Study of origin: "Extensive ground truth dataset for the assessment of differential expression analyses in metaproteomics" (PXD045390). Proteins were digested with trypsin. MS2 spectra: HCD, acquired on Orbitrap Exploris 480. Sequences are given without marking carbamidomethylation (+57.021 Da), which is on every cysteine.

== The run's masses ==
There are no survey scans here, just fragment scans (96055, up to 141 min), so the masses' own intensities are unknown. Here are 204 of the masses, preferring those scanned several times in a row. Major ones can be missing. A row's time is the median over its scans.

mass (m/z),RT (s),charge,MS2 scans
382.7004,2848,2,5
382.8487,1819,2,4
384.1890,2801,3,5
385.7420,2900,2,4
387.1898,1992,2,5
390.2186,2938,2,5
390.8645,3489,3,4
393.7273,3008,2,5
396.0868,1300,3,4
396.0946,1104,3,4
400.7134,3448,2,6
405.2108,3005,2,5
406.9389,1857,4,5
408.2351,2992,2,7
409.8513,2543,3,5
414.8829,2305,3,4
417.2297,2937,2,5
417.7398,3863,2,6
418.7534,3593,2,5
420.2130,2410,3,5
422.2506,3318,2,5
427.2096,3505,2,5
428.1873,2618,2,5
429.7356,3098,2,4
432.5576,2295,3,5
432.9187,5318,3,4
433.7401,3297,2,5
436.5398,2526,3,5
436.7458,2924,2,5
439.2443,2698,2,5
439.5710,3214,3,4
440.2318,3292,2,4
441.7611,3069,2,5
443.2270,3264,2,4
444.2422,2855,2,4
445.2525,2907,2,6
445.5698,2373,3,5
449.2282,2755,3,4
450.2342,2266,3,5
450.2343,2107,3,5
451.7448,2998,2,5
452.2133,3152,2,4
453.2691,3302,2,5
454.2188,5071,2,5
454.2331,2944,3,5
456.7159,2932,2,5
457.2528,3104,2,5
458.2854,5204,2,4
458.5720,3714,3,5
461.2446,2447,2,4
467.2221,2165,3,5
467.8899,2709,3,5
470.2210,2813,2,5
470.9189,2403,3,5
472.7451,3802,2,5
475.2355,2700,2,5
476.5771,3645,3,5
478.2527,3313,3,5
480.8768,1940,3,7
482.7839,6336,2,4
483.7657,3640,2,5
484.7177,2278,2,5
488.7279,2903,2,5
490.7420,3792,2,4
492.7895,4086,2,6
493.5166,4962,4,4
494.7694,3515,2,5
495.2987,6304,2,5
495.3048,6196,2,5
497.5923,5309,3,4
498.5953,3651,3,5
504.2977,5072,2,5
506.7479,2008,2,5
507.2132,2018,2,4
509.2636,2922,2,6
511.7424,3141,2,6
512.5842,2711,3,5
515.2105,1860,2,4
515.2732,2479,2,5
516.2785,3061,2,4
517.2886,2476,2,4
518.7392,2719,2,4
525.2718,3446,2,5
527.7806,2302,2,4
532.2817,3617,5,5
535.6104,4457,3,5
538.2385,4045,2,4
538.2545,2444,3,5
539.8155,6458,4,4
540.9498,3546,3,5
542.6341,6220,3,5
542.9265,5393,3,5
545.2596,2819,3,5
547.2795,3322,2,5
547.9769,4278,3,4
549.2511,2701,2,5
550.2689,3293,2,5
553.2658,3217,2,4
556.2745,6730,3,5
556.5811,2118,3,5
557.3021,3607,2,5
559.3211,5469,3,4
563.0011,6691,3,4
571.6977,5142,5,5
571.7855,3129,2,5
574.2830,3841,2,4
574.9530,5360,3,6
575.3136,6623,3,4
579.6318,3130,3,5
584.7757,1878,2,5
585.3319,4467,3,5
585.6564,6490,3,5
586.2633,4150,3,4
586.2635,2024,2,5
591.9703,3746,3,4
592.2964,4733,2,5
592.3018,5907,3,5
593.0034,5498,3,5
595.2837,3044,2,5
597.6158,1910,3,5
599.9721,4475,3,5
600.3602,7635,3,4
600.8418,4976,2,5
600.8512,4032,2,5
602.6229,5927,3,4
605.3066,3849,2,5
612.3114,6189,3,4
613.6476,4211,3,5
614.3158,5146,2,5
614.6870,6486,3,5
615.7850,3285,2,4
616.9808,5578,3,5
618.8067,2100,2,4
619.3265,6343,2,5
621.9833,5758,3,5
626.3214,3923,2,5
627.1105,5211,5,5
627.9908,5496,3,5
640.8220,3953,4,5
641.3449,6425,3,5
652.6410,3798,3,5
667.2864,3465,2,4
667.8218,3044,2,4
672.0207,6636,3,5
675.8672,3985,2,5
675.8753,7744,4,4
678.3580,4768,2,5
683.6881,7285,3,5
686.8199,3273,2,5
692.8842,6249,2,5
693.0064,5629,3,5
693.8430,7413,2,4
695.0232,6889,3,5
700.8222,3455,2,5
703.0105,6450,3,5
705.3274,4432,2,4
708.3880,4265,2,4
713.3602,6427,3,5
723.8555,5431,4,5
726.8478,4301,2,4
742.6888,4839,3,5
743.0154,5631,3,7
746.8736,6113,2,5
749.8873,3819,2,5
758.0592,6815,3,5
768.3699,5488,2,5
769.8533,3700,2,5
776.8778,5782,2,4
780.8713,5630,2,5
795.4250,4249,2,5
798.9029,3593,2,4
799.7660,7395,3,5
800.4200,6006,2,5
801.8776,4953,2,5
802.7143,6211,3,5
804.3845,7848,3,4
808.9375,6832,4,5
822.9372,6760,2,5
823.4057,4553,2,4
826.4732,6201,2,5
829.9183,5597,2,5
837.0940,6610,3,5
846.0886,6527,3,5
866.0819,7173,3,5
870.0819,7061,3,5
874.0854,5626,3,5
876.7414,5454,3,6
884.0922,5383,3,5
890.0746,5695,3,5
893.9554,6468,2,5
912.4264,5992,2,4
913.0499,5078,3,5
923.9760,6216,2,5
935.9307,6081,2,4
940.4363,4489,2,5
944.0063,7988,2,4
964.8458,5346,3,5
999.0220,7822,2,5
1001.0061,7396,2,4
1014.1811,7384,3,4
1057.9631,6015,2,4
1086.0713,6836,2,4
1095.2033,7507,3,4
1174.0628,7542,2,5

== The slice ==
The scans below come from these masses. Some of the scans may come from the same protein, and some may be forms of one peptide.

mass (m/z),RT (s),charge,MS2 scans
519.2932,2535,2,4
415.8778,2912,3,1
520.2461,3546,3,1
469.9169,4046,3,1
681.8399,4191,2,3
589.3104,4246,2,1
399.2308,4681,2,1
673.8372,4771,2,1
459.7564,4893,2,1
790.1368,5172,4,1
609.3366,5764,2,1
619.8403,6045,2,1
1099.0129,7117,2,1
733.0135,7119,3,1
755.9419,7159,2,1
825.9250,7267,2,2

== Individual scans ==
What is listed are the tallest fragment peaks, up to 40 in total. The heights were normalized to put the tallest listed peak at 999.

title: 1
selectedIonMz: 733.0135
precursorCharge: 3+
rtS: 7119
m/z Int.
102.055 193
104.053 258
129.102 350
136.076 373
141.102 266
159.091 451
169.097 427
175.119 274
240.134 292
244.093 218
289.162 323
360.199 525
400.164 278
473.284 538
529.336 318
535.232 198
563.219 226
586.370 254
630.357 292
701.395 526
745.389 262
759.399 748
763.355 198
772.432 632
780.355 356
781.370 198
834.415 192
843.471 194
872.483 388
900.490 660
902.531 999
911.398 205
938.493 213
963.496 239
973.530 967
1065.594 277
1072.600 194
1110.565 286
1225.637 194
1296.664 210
Possible peptides:
- YENPLYMAEDAGAADLIAGGR (confidence 99%)
Source protein: Alkanal monooxygenase alpha chain (Bacterial luciferase family protein) (RL3141, Q1MEJ9, Rhizobium johnstonii)
Peak annotations: 900.490 [y10] | 772.432 [y8] | 473.284 [y5] | 701.395 [y7] | 360.199 [y4] | 136.076 [imm. Y] | 780.355 [b6] | 289.162 [y3] | 175.119 [y1] | 104.053 [imm. M] | 586.370 [y6] | 244.093 [int DAG] | 911.398 [b7] | 843.471 [y9] | 102.055 [imm. E]
Likely also present: AKNPGIDLEWVTLEENVLR (3+), giving 630.357 [y5] | 759.399 [y6] | 872.483 [y7] | 938.493 [b9] | 973.530 [y8] | 1072.600 [y9]

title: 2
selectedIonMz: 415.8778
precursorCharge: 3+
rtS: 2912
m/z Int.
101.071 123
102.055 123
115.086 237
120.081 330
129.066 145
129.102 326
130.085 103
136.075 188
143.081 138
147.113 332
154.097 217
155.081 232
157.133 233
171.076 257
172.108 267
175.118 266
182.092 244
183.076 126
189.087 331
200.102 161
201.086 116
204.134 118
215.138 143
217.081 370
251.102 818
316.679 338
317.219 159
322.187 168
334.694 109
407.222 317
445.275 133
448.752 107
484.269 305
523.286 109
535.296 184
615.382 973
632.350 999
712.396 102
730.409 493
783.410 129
Possible peptides:
- DYAIDHLKDR (confidence 99%)
Source protein: DUF2794 domain-containing protein (RL4534, Q1MAM0, Rhizobium johnstonii)
Peak annotations: 251.102 [a2] | 484.269 [y8^2+] | 175.118 [y1] | 136.075 [imm. Y] | 783.410 [y6] | 334.694 [y5^2+] | 448.752 [y7^2+]
Likely also present: TDGLQGLK (2+), giving 147.113 [y1] | 217.081 [b2] | 317.219 [y3] | 445.275 [y4] | 615.382 [y6] | 730.409 [y7]

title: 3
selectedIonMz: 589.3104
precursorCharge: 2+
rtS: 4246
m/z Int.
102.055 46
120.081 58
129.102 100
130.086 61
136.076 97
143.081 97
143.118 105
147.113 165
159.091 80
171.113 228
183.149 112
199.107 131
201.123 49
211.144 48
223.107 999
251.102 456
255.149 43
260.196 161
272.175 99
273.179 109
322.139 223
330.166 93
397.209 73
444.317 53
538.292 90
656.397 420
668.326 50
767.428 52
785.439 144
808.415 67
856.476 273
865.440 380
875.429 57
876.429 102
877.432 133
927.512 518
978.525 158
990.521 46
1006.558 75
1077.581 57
Possible peptides:
- SYAAEPDALIK (confidence 99%)
Source protein: Alkanal monooxygenase alpha chain (Bacterial luciferase family protein) (RL3141, Q1MEJ9, Rhizobium johnstonii)
Peak annotations: 223.107 [a2] | 927.512 [y9] | 251.102 [b2] | 656.397 [y6] | 856.476 [y8] | 322.139 [b3] | 147.113 [y1] | 260.196 [y2] | 785.439 [y7] | 129.102 [y1-H2O] | 143.081 [int AA] | 136.076 [imm. Y] | 397.209 [int PDAL] | 130.086 [y1-NH3] | 444.317 [y4] | 767.428 [y7-H2O] | 102.055 [imm. E]

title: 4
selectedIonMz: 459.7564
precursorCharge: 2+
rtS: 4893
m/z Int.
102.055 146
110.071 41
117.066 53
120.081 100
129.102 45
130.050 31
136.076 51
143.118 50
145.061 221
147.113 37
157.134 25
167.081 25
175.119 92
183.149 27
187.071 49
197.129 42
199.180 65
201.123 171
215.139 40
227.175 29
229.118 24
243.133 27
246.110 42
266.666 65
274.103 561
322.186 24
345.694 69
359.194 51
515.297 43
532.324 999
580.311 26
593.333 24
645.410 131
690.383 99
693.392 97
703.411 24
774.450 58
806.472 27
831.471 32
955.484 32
Possible peptides:
- SGEIPLFR (confidence 99%)
Source protein: DUF2794 domain-containing protein (RL4534, Q1MAM0, Rhizobium johnstonii)
Peak annotations: 532.324 [y4] | 274.103 [b3] | 145.061 [b2] | 102.055 [imm. E] | 645.410 [y5] | 120.081 [imm. F] | 175.119 [y1] | 266.666 [y4^2+] | 774.450 [y6] | 117.066 [a2] | 187.071 [int GE] | 515.297 [y4-NH3] | 246.110 [a3] | 215.139 [int EI-CO] | 831.471 [y7] | 243.133 [int EI] | 322.186 [y2]

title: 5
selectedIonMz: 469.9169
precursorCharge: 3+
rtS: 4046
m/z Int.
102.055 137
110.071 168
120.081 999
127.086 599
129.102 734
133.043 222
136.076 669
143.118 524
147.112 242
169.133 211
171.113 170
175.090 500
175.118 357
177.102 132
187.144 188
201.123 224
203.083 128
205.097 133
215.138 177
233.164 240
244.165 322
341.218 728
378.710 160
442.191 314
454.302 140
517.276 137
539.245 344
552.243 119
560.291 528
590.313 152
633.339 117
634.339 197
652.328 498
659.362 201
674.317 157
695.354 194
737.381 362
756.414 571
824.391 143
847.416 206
Possible peptides:
- [-17.0265]-QSKDPLPVTFHR (confidence 99%)
Source protein: DUF2794 domain-containing protein (RL4534, Q1MAM0, Rhizobium johnstonii)
Peak annotations: 120.081 [imm. F] | 756.414 [y6] | 560.291 [y4] | 652.328 [b6] | 175.118 [y1] | 539.245 [b5] | 442.191 [b4] | 659.362 [y5] | 110.071 [imm. H] | 378.710 [y6^2+]

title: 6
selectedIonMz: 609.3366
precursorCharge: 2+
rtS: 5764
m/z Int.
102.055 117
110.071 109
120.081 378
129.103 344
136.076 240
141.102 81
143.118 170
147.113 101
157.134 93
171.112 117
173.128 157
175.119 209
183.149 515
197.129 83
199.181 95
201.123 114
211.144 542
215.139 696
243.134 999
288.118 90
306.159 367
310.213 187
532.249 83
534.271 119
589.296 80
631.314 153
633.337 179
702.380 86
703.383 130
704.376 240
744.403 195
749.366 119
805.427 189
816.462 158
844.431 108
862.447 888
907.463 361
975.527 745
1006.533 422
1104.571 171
Possible peptides:
- IEIGTAVIDMR (confidence 90%)
Source protein: Alkanal monooxygenase alpha chain (Bacterial luciferase family protein) (RL3141, Q1MEJ9, Rhizobium johnstonii)
Peak annotations: 243.134 [b2] | 862.447 [y8] | 975.527 [y9] | 215.139 [a2] | 306.159 [y2] | 704.376 [y6] | 175.119 [y1] | 805.427 [y7] | 633.337 [y5] | 1104.571 [y10] | 143.118 [int IG-CO] | 534.271 [y4] | 102.055 [imm. E] | 171.112 [int IG] | 844.431 [y8-H2O]

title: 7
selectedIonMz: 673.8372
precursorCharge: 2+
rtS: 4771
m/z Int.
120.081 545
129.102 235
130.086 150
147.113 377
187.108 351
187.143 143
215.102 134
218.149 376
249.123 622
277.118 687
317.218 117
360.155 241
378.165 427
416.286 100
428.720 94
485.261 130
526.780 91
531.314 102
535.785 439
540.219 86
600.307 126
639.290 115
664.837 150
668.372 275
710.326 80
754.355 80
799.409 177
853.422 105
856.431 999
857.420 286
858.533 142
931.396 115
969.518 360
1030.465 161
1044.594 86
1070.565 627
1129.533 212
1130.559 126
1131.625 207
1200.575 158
Possible peptides:
- MLDDNNIDVVAK (confidence 95%)
Source protein: Ubiquitin carboxyl-hydrolase (GAO51_24590, A0A6L4GVN8, Bacteroides thetaiotaomicron)
Peak annotations: 147.113 [y1] | 218.149 [y2] | 969.518 [y9-H2O] | 360.155 [b3] | 129.102 [y1-H2O] | 1129.533 [b10] | 1030.465 [b9] | 1200.575 [b11] | 130.086 [y1-NH3] | 664.837 [prec-H2O^2+] | 485.261 [y9-H2O^2+] | 317.218 [y3] | 931.396 [b8] | 531.314 [y5] | 416.286 [y4]

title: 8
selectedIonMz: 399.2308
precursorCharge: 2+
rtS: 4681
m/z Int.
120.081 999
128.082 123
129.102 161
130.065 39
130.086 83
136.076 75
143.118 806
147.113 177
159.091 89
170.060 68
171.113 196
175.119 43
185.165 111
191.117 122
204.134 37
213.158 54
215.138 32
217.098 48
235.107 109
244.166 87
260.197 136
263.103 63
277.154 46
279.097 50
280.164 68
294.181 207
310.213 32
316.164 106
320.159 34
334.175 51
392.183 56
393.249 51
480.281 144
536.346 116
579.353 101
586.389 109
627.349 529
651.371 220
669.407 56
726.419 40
Possible peptides:
- AVFSVFK (confidence 98%)
Source protein: DUF2794 domain-containing protein (RL4534, Q1MAM0, Rhizobium johnstonii)
Peak annotations: 120.081 [imm. F] | 143.118 [a2] | 627.349 [y5] | 294.181 [y2] | 171.113 [b2] | 147.113 [y1] | 129.102 [y1-H2O] | 480.281 [y4] | 235.107 [int FS] | 316.164 [int VFS-H2O] | 130.086 [y1-NH3] | 393.249 [y3] | 334.175 [int VFS] | 217.098 [int FS-H2O] | 277.154 [y2-NH3] | 726.419 [y6]

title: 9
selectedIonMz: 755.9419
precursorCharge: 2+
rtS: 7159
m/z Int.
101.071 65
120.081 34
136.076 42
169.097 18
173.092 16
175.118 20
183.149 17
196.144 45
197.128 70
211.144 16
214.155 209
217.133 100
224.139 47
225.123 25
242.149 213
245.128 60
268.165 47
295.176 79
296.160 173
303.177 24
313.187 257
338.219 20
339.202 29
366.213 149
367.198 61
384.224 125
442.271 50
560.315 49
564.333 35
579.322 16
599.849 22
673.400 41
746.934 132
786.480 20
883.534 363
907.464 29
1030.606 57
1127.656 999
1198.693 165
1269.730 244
Possible peptides:
- QLAAPFPLLSAVGAR (confidence 99%)
Source protein: Alkanal monooxygenase alpha chain (Bacterial luciferase family protein) (RL3141, Q1MEJ9, Rhizobium johnstonii)
Peak annotations: 1127.656 [y11] | 883.534 [y9] | 313.187 [b3] | 1269.730 [y13] | 242.149 [b2] | 214.155 [a2] | 296.160 [b3-NH3] | 1198.693 [y12] | 366.213 [b4-H2O] | 746.934 [prec-H2O^2+] | 384.224 [b4] | 217.133 [int PF-CO] | 295.176 [b3-H2O] | 101.071 [a1] | 367.198 [b4-NH3] | 245.128 [int PF] | 1030.606 [y10] | 442.271 [y9^2+] | 560.315 [y6] | 224.139 [b2-H2O] | 673.400 [y7] | 564.333 [y11^2+] | 120.081 [imm. F] | 225.123 [b2-NH3] | 303.177 [y3] | 599.849 [y12^2+] | 175.118 [y1] | 786.480 [y8] | 169.097 [int AP] | 183.149 [int PL-CO] | 211.144 [int PL]

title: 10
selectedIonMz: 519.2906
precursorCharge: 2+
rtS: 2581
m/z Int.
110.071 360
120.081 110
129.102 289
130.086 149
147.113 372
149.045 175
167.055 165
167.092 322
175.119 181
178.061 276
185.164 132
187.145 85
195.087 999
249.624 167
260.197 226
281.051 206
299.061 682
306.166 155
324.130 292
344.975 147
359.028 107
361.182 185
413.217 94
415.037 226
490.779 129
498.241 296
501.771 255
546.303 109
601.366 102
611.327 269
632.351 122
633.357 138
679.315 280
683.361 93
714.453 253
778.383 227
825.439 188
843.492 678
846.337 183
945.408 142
Possible peptides:
- GHELNQVLK (confidence 99%)
Source protein: DUF2794 domain-containing protein (RL4534, Q1MAM0, Rhizobium johnstonii)
Peak annotations: 195.087 [b2] | 843.492 [y7] | 147.113 [y1] | 110.071 [imm. H] | 167.092 [a2] | 324.130 [b3] | 129.102 [y1-H2O] | 679.315 [b6] | 714.453 [y6] | 778.383 [b7] | 260.197 [y2] | 130.086 [y1-NH3] | 490.779 [y8^2+] | 601.366 [y5]
Likely also present: EDCRDVAVLHGER (3+), giving 175.119 [y1] | 361.182 [y3] | 498.241 [y4] | 611.327 [y5] | 846.337 [b7] | 945.408 [b8]

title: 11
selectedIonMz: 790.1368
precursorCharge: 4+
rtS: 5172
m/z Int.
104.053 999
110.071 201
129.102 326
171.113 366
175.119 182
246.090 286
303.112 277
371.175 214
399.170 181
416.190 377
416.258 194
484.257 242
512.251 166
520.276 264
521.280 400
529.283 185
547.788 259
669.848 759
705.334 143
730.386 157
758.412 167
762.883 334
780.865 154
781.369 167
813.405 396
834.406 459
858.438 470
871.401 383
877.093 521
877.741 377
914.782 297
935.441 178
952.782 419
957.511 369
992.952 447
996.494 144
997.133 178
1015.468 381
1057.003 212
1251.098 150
Possible peptides:
- LGMNLQSSTLKDDETGEPFHVQQADQIR (confidence 99%)
Source protein: Alkanal monooxygenase alpha chain (Bacterial luciferase family protein) (RL3141, Q1MEJ9, Rhizobium johnstonii)
Peak annotations: 104.053 [imm. M] | 669.848 [y11^2+] | 877.093 [y23^3+] | 858.438 [y7] | 834.406 [y22^3+] | 992.952 [y17^2+] | 952.782 [y25^3+] | 813.405 [y14^2+] | 1015.468 [y27^3+] | 416.190 [b4] | 957.511 [y8] | 171.113 [b2] | 762.883 [y13^2+] | 914.782 [y24^3+] | 246.090 [int MN] | 303.112 [int GMN] | 547.788 [y9^2+] | 1057.003 [y18^2+] | 110.071 [imm. H] | 416.258 [y3] | 529.283 [b5] | 175.119 [y1] | 399.170 [b4-NH3] | 935.441 [y16^2+] | 512.251 [b5-NH3] | 730.386 [y6] | 1251.098 [y22^2+]

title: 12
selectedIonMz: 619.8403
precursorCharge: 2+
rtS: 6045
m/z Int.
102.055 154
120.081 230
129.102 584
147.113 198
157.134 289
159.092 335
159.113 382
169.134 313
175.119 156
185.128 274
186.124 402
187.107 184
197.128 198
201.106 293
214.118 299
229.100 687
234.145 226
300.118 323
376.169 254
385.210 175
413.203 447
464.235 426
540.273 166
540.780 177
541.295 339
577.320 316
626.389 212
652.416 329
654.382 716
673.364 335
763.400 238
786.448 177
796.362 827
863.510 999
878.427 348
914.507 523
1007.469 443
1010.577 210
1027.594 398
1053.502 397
Possible peptides:
- PMFPNPPGLLR (confidence 75%)
- something else (confidence 25%)
Source protein: Alkanal monooxygenase alpha chain (Bacterial luciferase family protein) (RL3141, Q1MEJ9, Rhizobium johnstonii), if the peptide is right
Peak annotations: 863.510 [y8] | 229.100 [b2] | 652.416 [y6] | 201.106 [a2] | 376.169 [b3] | 120.081 [imm. F] | 1010.577 [y9] | 175.119 [y1]

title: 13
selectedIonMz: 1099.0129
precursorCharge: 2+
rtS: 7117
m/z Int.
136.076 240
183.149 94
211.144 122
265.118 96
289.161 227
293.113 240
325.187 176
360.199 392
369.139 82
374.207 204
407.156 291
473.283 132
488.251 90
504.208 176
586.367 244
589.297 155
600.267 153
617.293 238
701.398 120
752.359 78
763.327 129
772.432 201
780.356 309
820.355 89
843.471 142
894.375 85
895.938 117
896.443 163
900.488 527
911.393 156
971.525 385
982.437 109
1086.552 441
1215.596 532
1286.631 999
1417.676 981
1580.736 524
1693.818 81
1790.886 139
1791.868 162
The same neutral mass as scan 1, at another charge and at about the same time. Recurring here: scan 1's y3, y4, y5, y6, y7, y8, y9 and y10.
Possible peptides:
- YENPLYMAEDAGAADLIAGGR (confidence 99%)
Source protein: Alkanal monooxygenase alpha chain (Bacterial luciferase family protein) (RL3141, Q1MEJ9, Rhizobium johnstonii)
Peak annotations: 1286.631 [y14] | 1417.676 [y15] | 1215.596 [y13] | 900.488 [y10] | 1580.736 [y16] | 1086.552 [y12] | 360.199 [y4] | 971.525 [y11] | 780.356 [b6] | 407.156 [b3] | 586.367 [y6] | 293.113 [b2] | 136.076 [imm. Y] | 617.293 [b5] | 289.161 [y3] | 374.207 [int PLY] | 772.432 [y8] | 504.208 [b4] | 325.187 [int NPL] | 896.443 [y18^2+ 13C] | 911.393 [b7] | 589.297 [a5] | 600.267 [b5-NH3] | 843.471 [y9] | 1790.886 [y18] | 473.283 [y5] | 763.327 [b6-NH3] | 211.144 [int PL] | 701.398 [y7] | 895.938 [y18^2+] | 982.437 [b8] | 265.118 [a2] | 183.149 [int PL-CO] | 488.251 [int NPLY] | 894.375 [b7-NH3] | 1693.818 [y17] | 752.359 [a6]

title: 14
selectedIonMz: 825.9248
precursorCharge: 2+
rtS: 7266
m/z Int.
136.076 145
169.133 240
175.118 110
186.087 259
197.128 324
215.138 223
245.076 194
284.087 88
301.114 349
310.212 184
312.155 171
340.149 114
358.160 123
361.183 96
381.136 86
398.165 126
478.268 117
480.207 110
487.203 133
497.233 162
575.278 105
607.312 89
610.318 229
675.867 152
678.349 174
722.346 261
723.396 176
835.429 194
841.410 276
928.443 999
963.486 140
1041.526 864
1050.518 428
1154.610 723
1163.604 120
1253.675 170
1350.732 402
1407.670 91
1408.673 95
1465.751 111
Possible peptides:
- ANDPVLLSYAESLMK (confidence 99%)
Source protein: DUF2007 domain-containing protein (RL0938, Q1MKR9, Rhizobium johnstonii)
Peak annotations: 928.443 [y8] | 1041.526 [y9] | 1154.610 [y10] | 1350.732 [y12] | 301.114 [b3] | 197.128 [int PV] | 841.410 [y7] | 186.087 [b2] | 169.133 [int PV-CO] | 610.318 [b6] | 310.212 [int PVL] | 723.396 [b7] | 678.349 [y6] | 312.155 [int DPV] | 1253.675 [y11] | 497.233 [b5] | 675.867 [y12^2+] | 136.076 [imm. Y] | 398.165 [b4] | 478.268 [y4] | 1465.751 [y13] | 480.207 [b5-NH3] | 607.312 [y5] | 284.087 [b3-NH3] | 381.136 [b4-NH3]
Likely also present: EIDELSQIFDVADR (2+), giving 175.118 [y1] | 358.160 [b3] | 361.183 [y3] | 487.203 [b4] | 575.278 [y5] | 722.346 [y6] | 835.429 [y7] | 963.486 [y8] | 1050.518 [y9] | 1163.604 [y10] | 1407.670 [y12]

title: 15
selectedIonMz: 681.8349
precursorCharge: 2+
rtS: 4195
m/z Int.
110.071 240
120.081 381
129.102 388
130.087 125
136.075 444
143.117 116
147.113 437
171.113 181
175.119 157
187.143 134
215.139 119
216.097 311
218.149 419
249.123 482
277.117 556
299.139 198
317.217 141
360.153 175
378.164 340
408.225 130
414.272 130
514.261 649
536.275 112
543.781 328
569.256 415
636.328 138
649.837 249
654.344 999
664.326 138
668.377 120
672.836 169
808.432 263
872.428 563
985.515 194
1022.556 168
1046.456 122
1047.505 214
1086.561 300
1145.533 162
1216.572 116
Compared with scan 7, the neutral mass is about 16.00 Da heavier. The peaks in common include that scan's y1, y2 and y3. Moved by the same mass: that scan's b9 to 1046.456, b10 to 1145.533, b11 to 1216.572.
Possible peptides:
- M[+15.9949]LDDNNIDVVAK (confidence 90%)
Source protein: Ubiquitin carboxyl-hydrolase (GAO51_24590, A0A6L4GVN8, Bacteroides thetaiotaomicron)
Peak annotations: 147.113 [y1] | 218.149 [y2] | 129.102 [y1-H2O] | 649.837 [prec-CH4SO^2+] | 672.836 [prec-H2O^2+] | 1145.533 [b10] | 317.217 [y3] | 130.087 [y1-NH3] | 1046.456 [b9] | 1216.572 [b11]

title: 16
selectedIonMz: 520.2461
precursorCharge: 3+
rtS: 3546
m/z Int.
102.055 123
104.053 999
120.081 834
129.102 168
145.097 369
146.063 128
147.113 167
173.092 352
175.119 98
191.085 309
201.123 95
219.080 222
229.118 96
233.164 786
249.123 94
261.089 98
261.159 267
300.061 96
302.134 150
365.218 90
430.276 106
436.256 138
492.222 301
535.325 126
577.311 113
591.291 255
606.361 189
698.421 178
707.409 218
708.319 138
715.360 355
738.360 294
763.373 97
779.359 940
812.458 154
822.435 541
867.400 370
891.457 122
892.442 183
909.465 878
Possible peptides:
- YDEIM[+15.9949]KAACTVNK (confidence 60%)
- something else (confidence 40%)
Source protein: Glycosyltransferase (BT_0049, Q8ABR1, Bacteroides thetaiotaomicron), if the peptide is right
Peak annotations: 104.053 [imm. M] | 867.400 [b7] | 261.159 [y2] | 129.102 [y1-H2O] | 147.113 [y1] | 102.055 [imm. E] | 891.457 [y8] | 261.089 [b2-H2O] | 763.373 [y7]
Likely also present: MSDTAVAFAK (2+), giving 219.080 [b2] | 365.218 [y3] | 436.256 [y4] | 535.325 [y5] | 606.361 [y6] | 707.409 [y7] | 822.435 [y8] | 909.465 [y9]

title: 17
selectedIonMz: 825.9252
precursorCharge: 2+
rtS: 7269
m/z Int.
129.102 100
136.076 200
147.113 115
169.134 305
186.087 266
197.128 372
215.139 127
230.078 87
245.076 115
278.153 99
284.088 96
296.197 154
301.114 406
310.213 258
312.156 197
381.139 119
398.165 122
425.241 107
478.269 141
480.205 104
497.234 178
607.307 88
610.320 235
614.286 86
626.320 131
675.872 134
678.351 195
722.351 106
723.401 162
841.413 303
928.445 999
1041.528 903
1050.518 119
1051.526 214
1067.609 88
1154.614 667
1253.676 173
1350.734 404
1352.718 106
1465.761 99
Same precursor as scan 14 and at about the same time. The peaks in common include scan 14's y7, y8, y9, y10, y11, y12, y12^2+ and y13.
Possible peptides:
- ANDPVLLSYAESLMK (confidence 99%)
Source protein: DUF2007 domain-containing protein (RL0938, Q1MKR9, Rhizobium johnstonii)
Peak annotations: 928.445 [y8] | 1041.528 [y9] | 1154.614 [y10] | 301.114 [b3] | 1350.734 [y12] | 197.128 [int PV] | 169.134 [int PV-CO] | 841.413 [y7] | 186.087 [b2] | 310.213 [int PVL] | 610.320 [b6] | 136.076 [imm. Y] | 312.156 [int DPV] | 678.351 [y6] | 497.234 [b5] | 1253.676 [y11] | 723.401 [b7] | 478.269 [y4] | 675.872 [y12^2+] | 398.165 [b4] | 381.139 [b4-NH3] | 147.113 [y1] | 425.241 [int DPVL] | 480.205 [b5-NH3] | 129.102 [y1-H2O] | 1465.761 [y13] | 278.153 [y2] | 284.088 [b3-NH3] | 607.307 [y5] | 230.078 [int ND]

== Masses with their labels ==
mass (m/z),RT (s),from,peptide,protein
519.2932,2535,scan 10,GHELNQVLK,DUF2794 domain-containing protein (Q1MAM0)
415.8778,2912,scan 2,DYAIDHLKDR,DUF2794 domain-containing protein (Q1MAM0)
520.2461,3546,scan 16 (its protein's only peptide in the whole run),YDEIM[+15.9949]KAACTVNK (uncertain),"Glycosyltransferase (Q8ABR1), if the peptide is right (rests on one peptide)"
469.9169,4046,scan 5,[-17.0265]-QSKDPLPVTFHR,DUF2794 domain-containing protein (Q1MAM0)
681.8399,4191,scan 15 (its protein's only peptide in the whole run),M[+15.9949]LDDNNIDVVAK,Ubiquitin carboxyl-hydrolase (A0A6L4GVN8) (rests on one peptide)
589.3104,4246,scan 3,SYAAEPDALIK,Alkanal monooxygenase alpha chain (Bacterial luciferase family protein) (Q1MEJ9)
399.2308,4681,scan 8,AVFSVFK,DUF2794 domain-containing protein (Q1MAM0)
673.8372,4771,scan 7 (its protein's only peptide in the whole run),MLDDNNIDVVAK,Ubiquitin carboxyl-hydrolase (A0A6L4GVN8) (rests on one peptide)
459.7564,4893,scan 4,SGEIPLFR,DUF2794 domain-containing protein (Q1MAM0)
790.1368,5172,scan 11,LGMNLQSSTLKDDETGEPFHVQQADQIR,Alkanal monooxygenase alpha chain (Bacterial luciferase family protein) (Q1MEJ9)
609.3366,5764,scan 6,IEIGTAVIDMR,Alkanal monooxygenase alpha chain (Bacterial luciferase family protein) (Q1MEJ9)
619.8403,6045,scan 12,PMFPNPPGLLR (uncertain),"Alkanal monooxygenase alpha chain (Bacterial luciferase family protein) (Q1MEJ9), if the peptide is right"
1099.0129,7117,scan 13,YENPLYMAEDAGAADLIAGGR,Alkanal monooxygenase alpha chain (Bacterial luciferase family protein) (Q1MEJ9)
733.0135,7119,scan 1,YENPLYMAEDAGAADLIAGGR,Alkanal monooxygenase alpha chain (Bacterial luciferase family protein) (Q1MEJ9)
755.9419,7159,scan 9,QLAAPFPLLSAVGAR,Alkanal monooxygenase alpha chain (Bacterial luciferase family protein) (Q1MEJ9)
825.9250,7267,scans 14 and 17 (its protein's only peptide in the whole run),ANDPVLLSYAESLMK,DUF2007 domain-containing protein (Q1MKR9) (rests on one peptide)

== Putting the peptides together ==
- Scans 1, 3, 6, 9, 11 and 13: 5 peptides of Alkanal monooxygenase alpha chain (Bacterial luciferase family protein) (RL3141, Q1MEJ9, Rhizobium johnstonii). These scans cover residues 55-69, 73-104, 199-226 and 285-295 of its 340 residues. Scan 12 may belong here too.
- Scans 2, 4, 5, 8 and 10: 5 peptides of DUF2794 domain-containing protein (RL4534, Q1MAM0, Rhizobium johnstonii). These scans cover residues 33-44, 65-81, 83-90 and 117-125 of its 136 residues.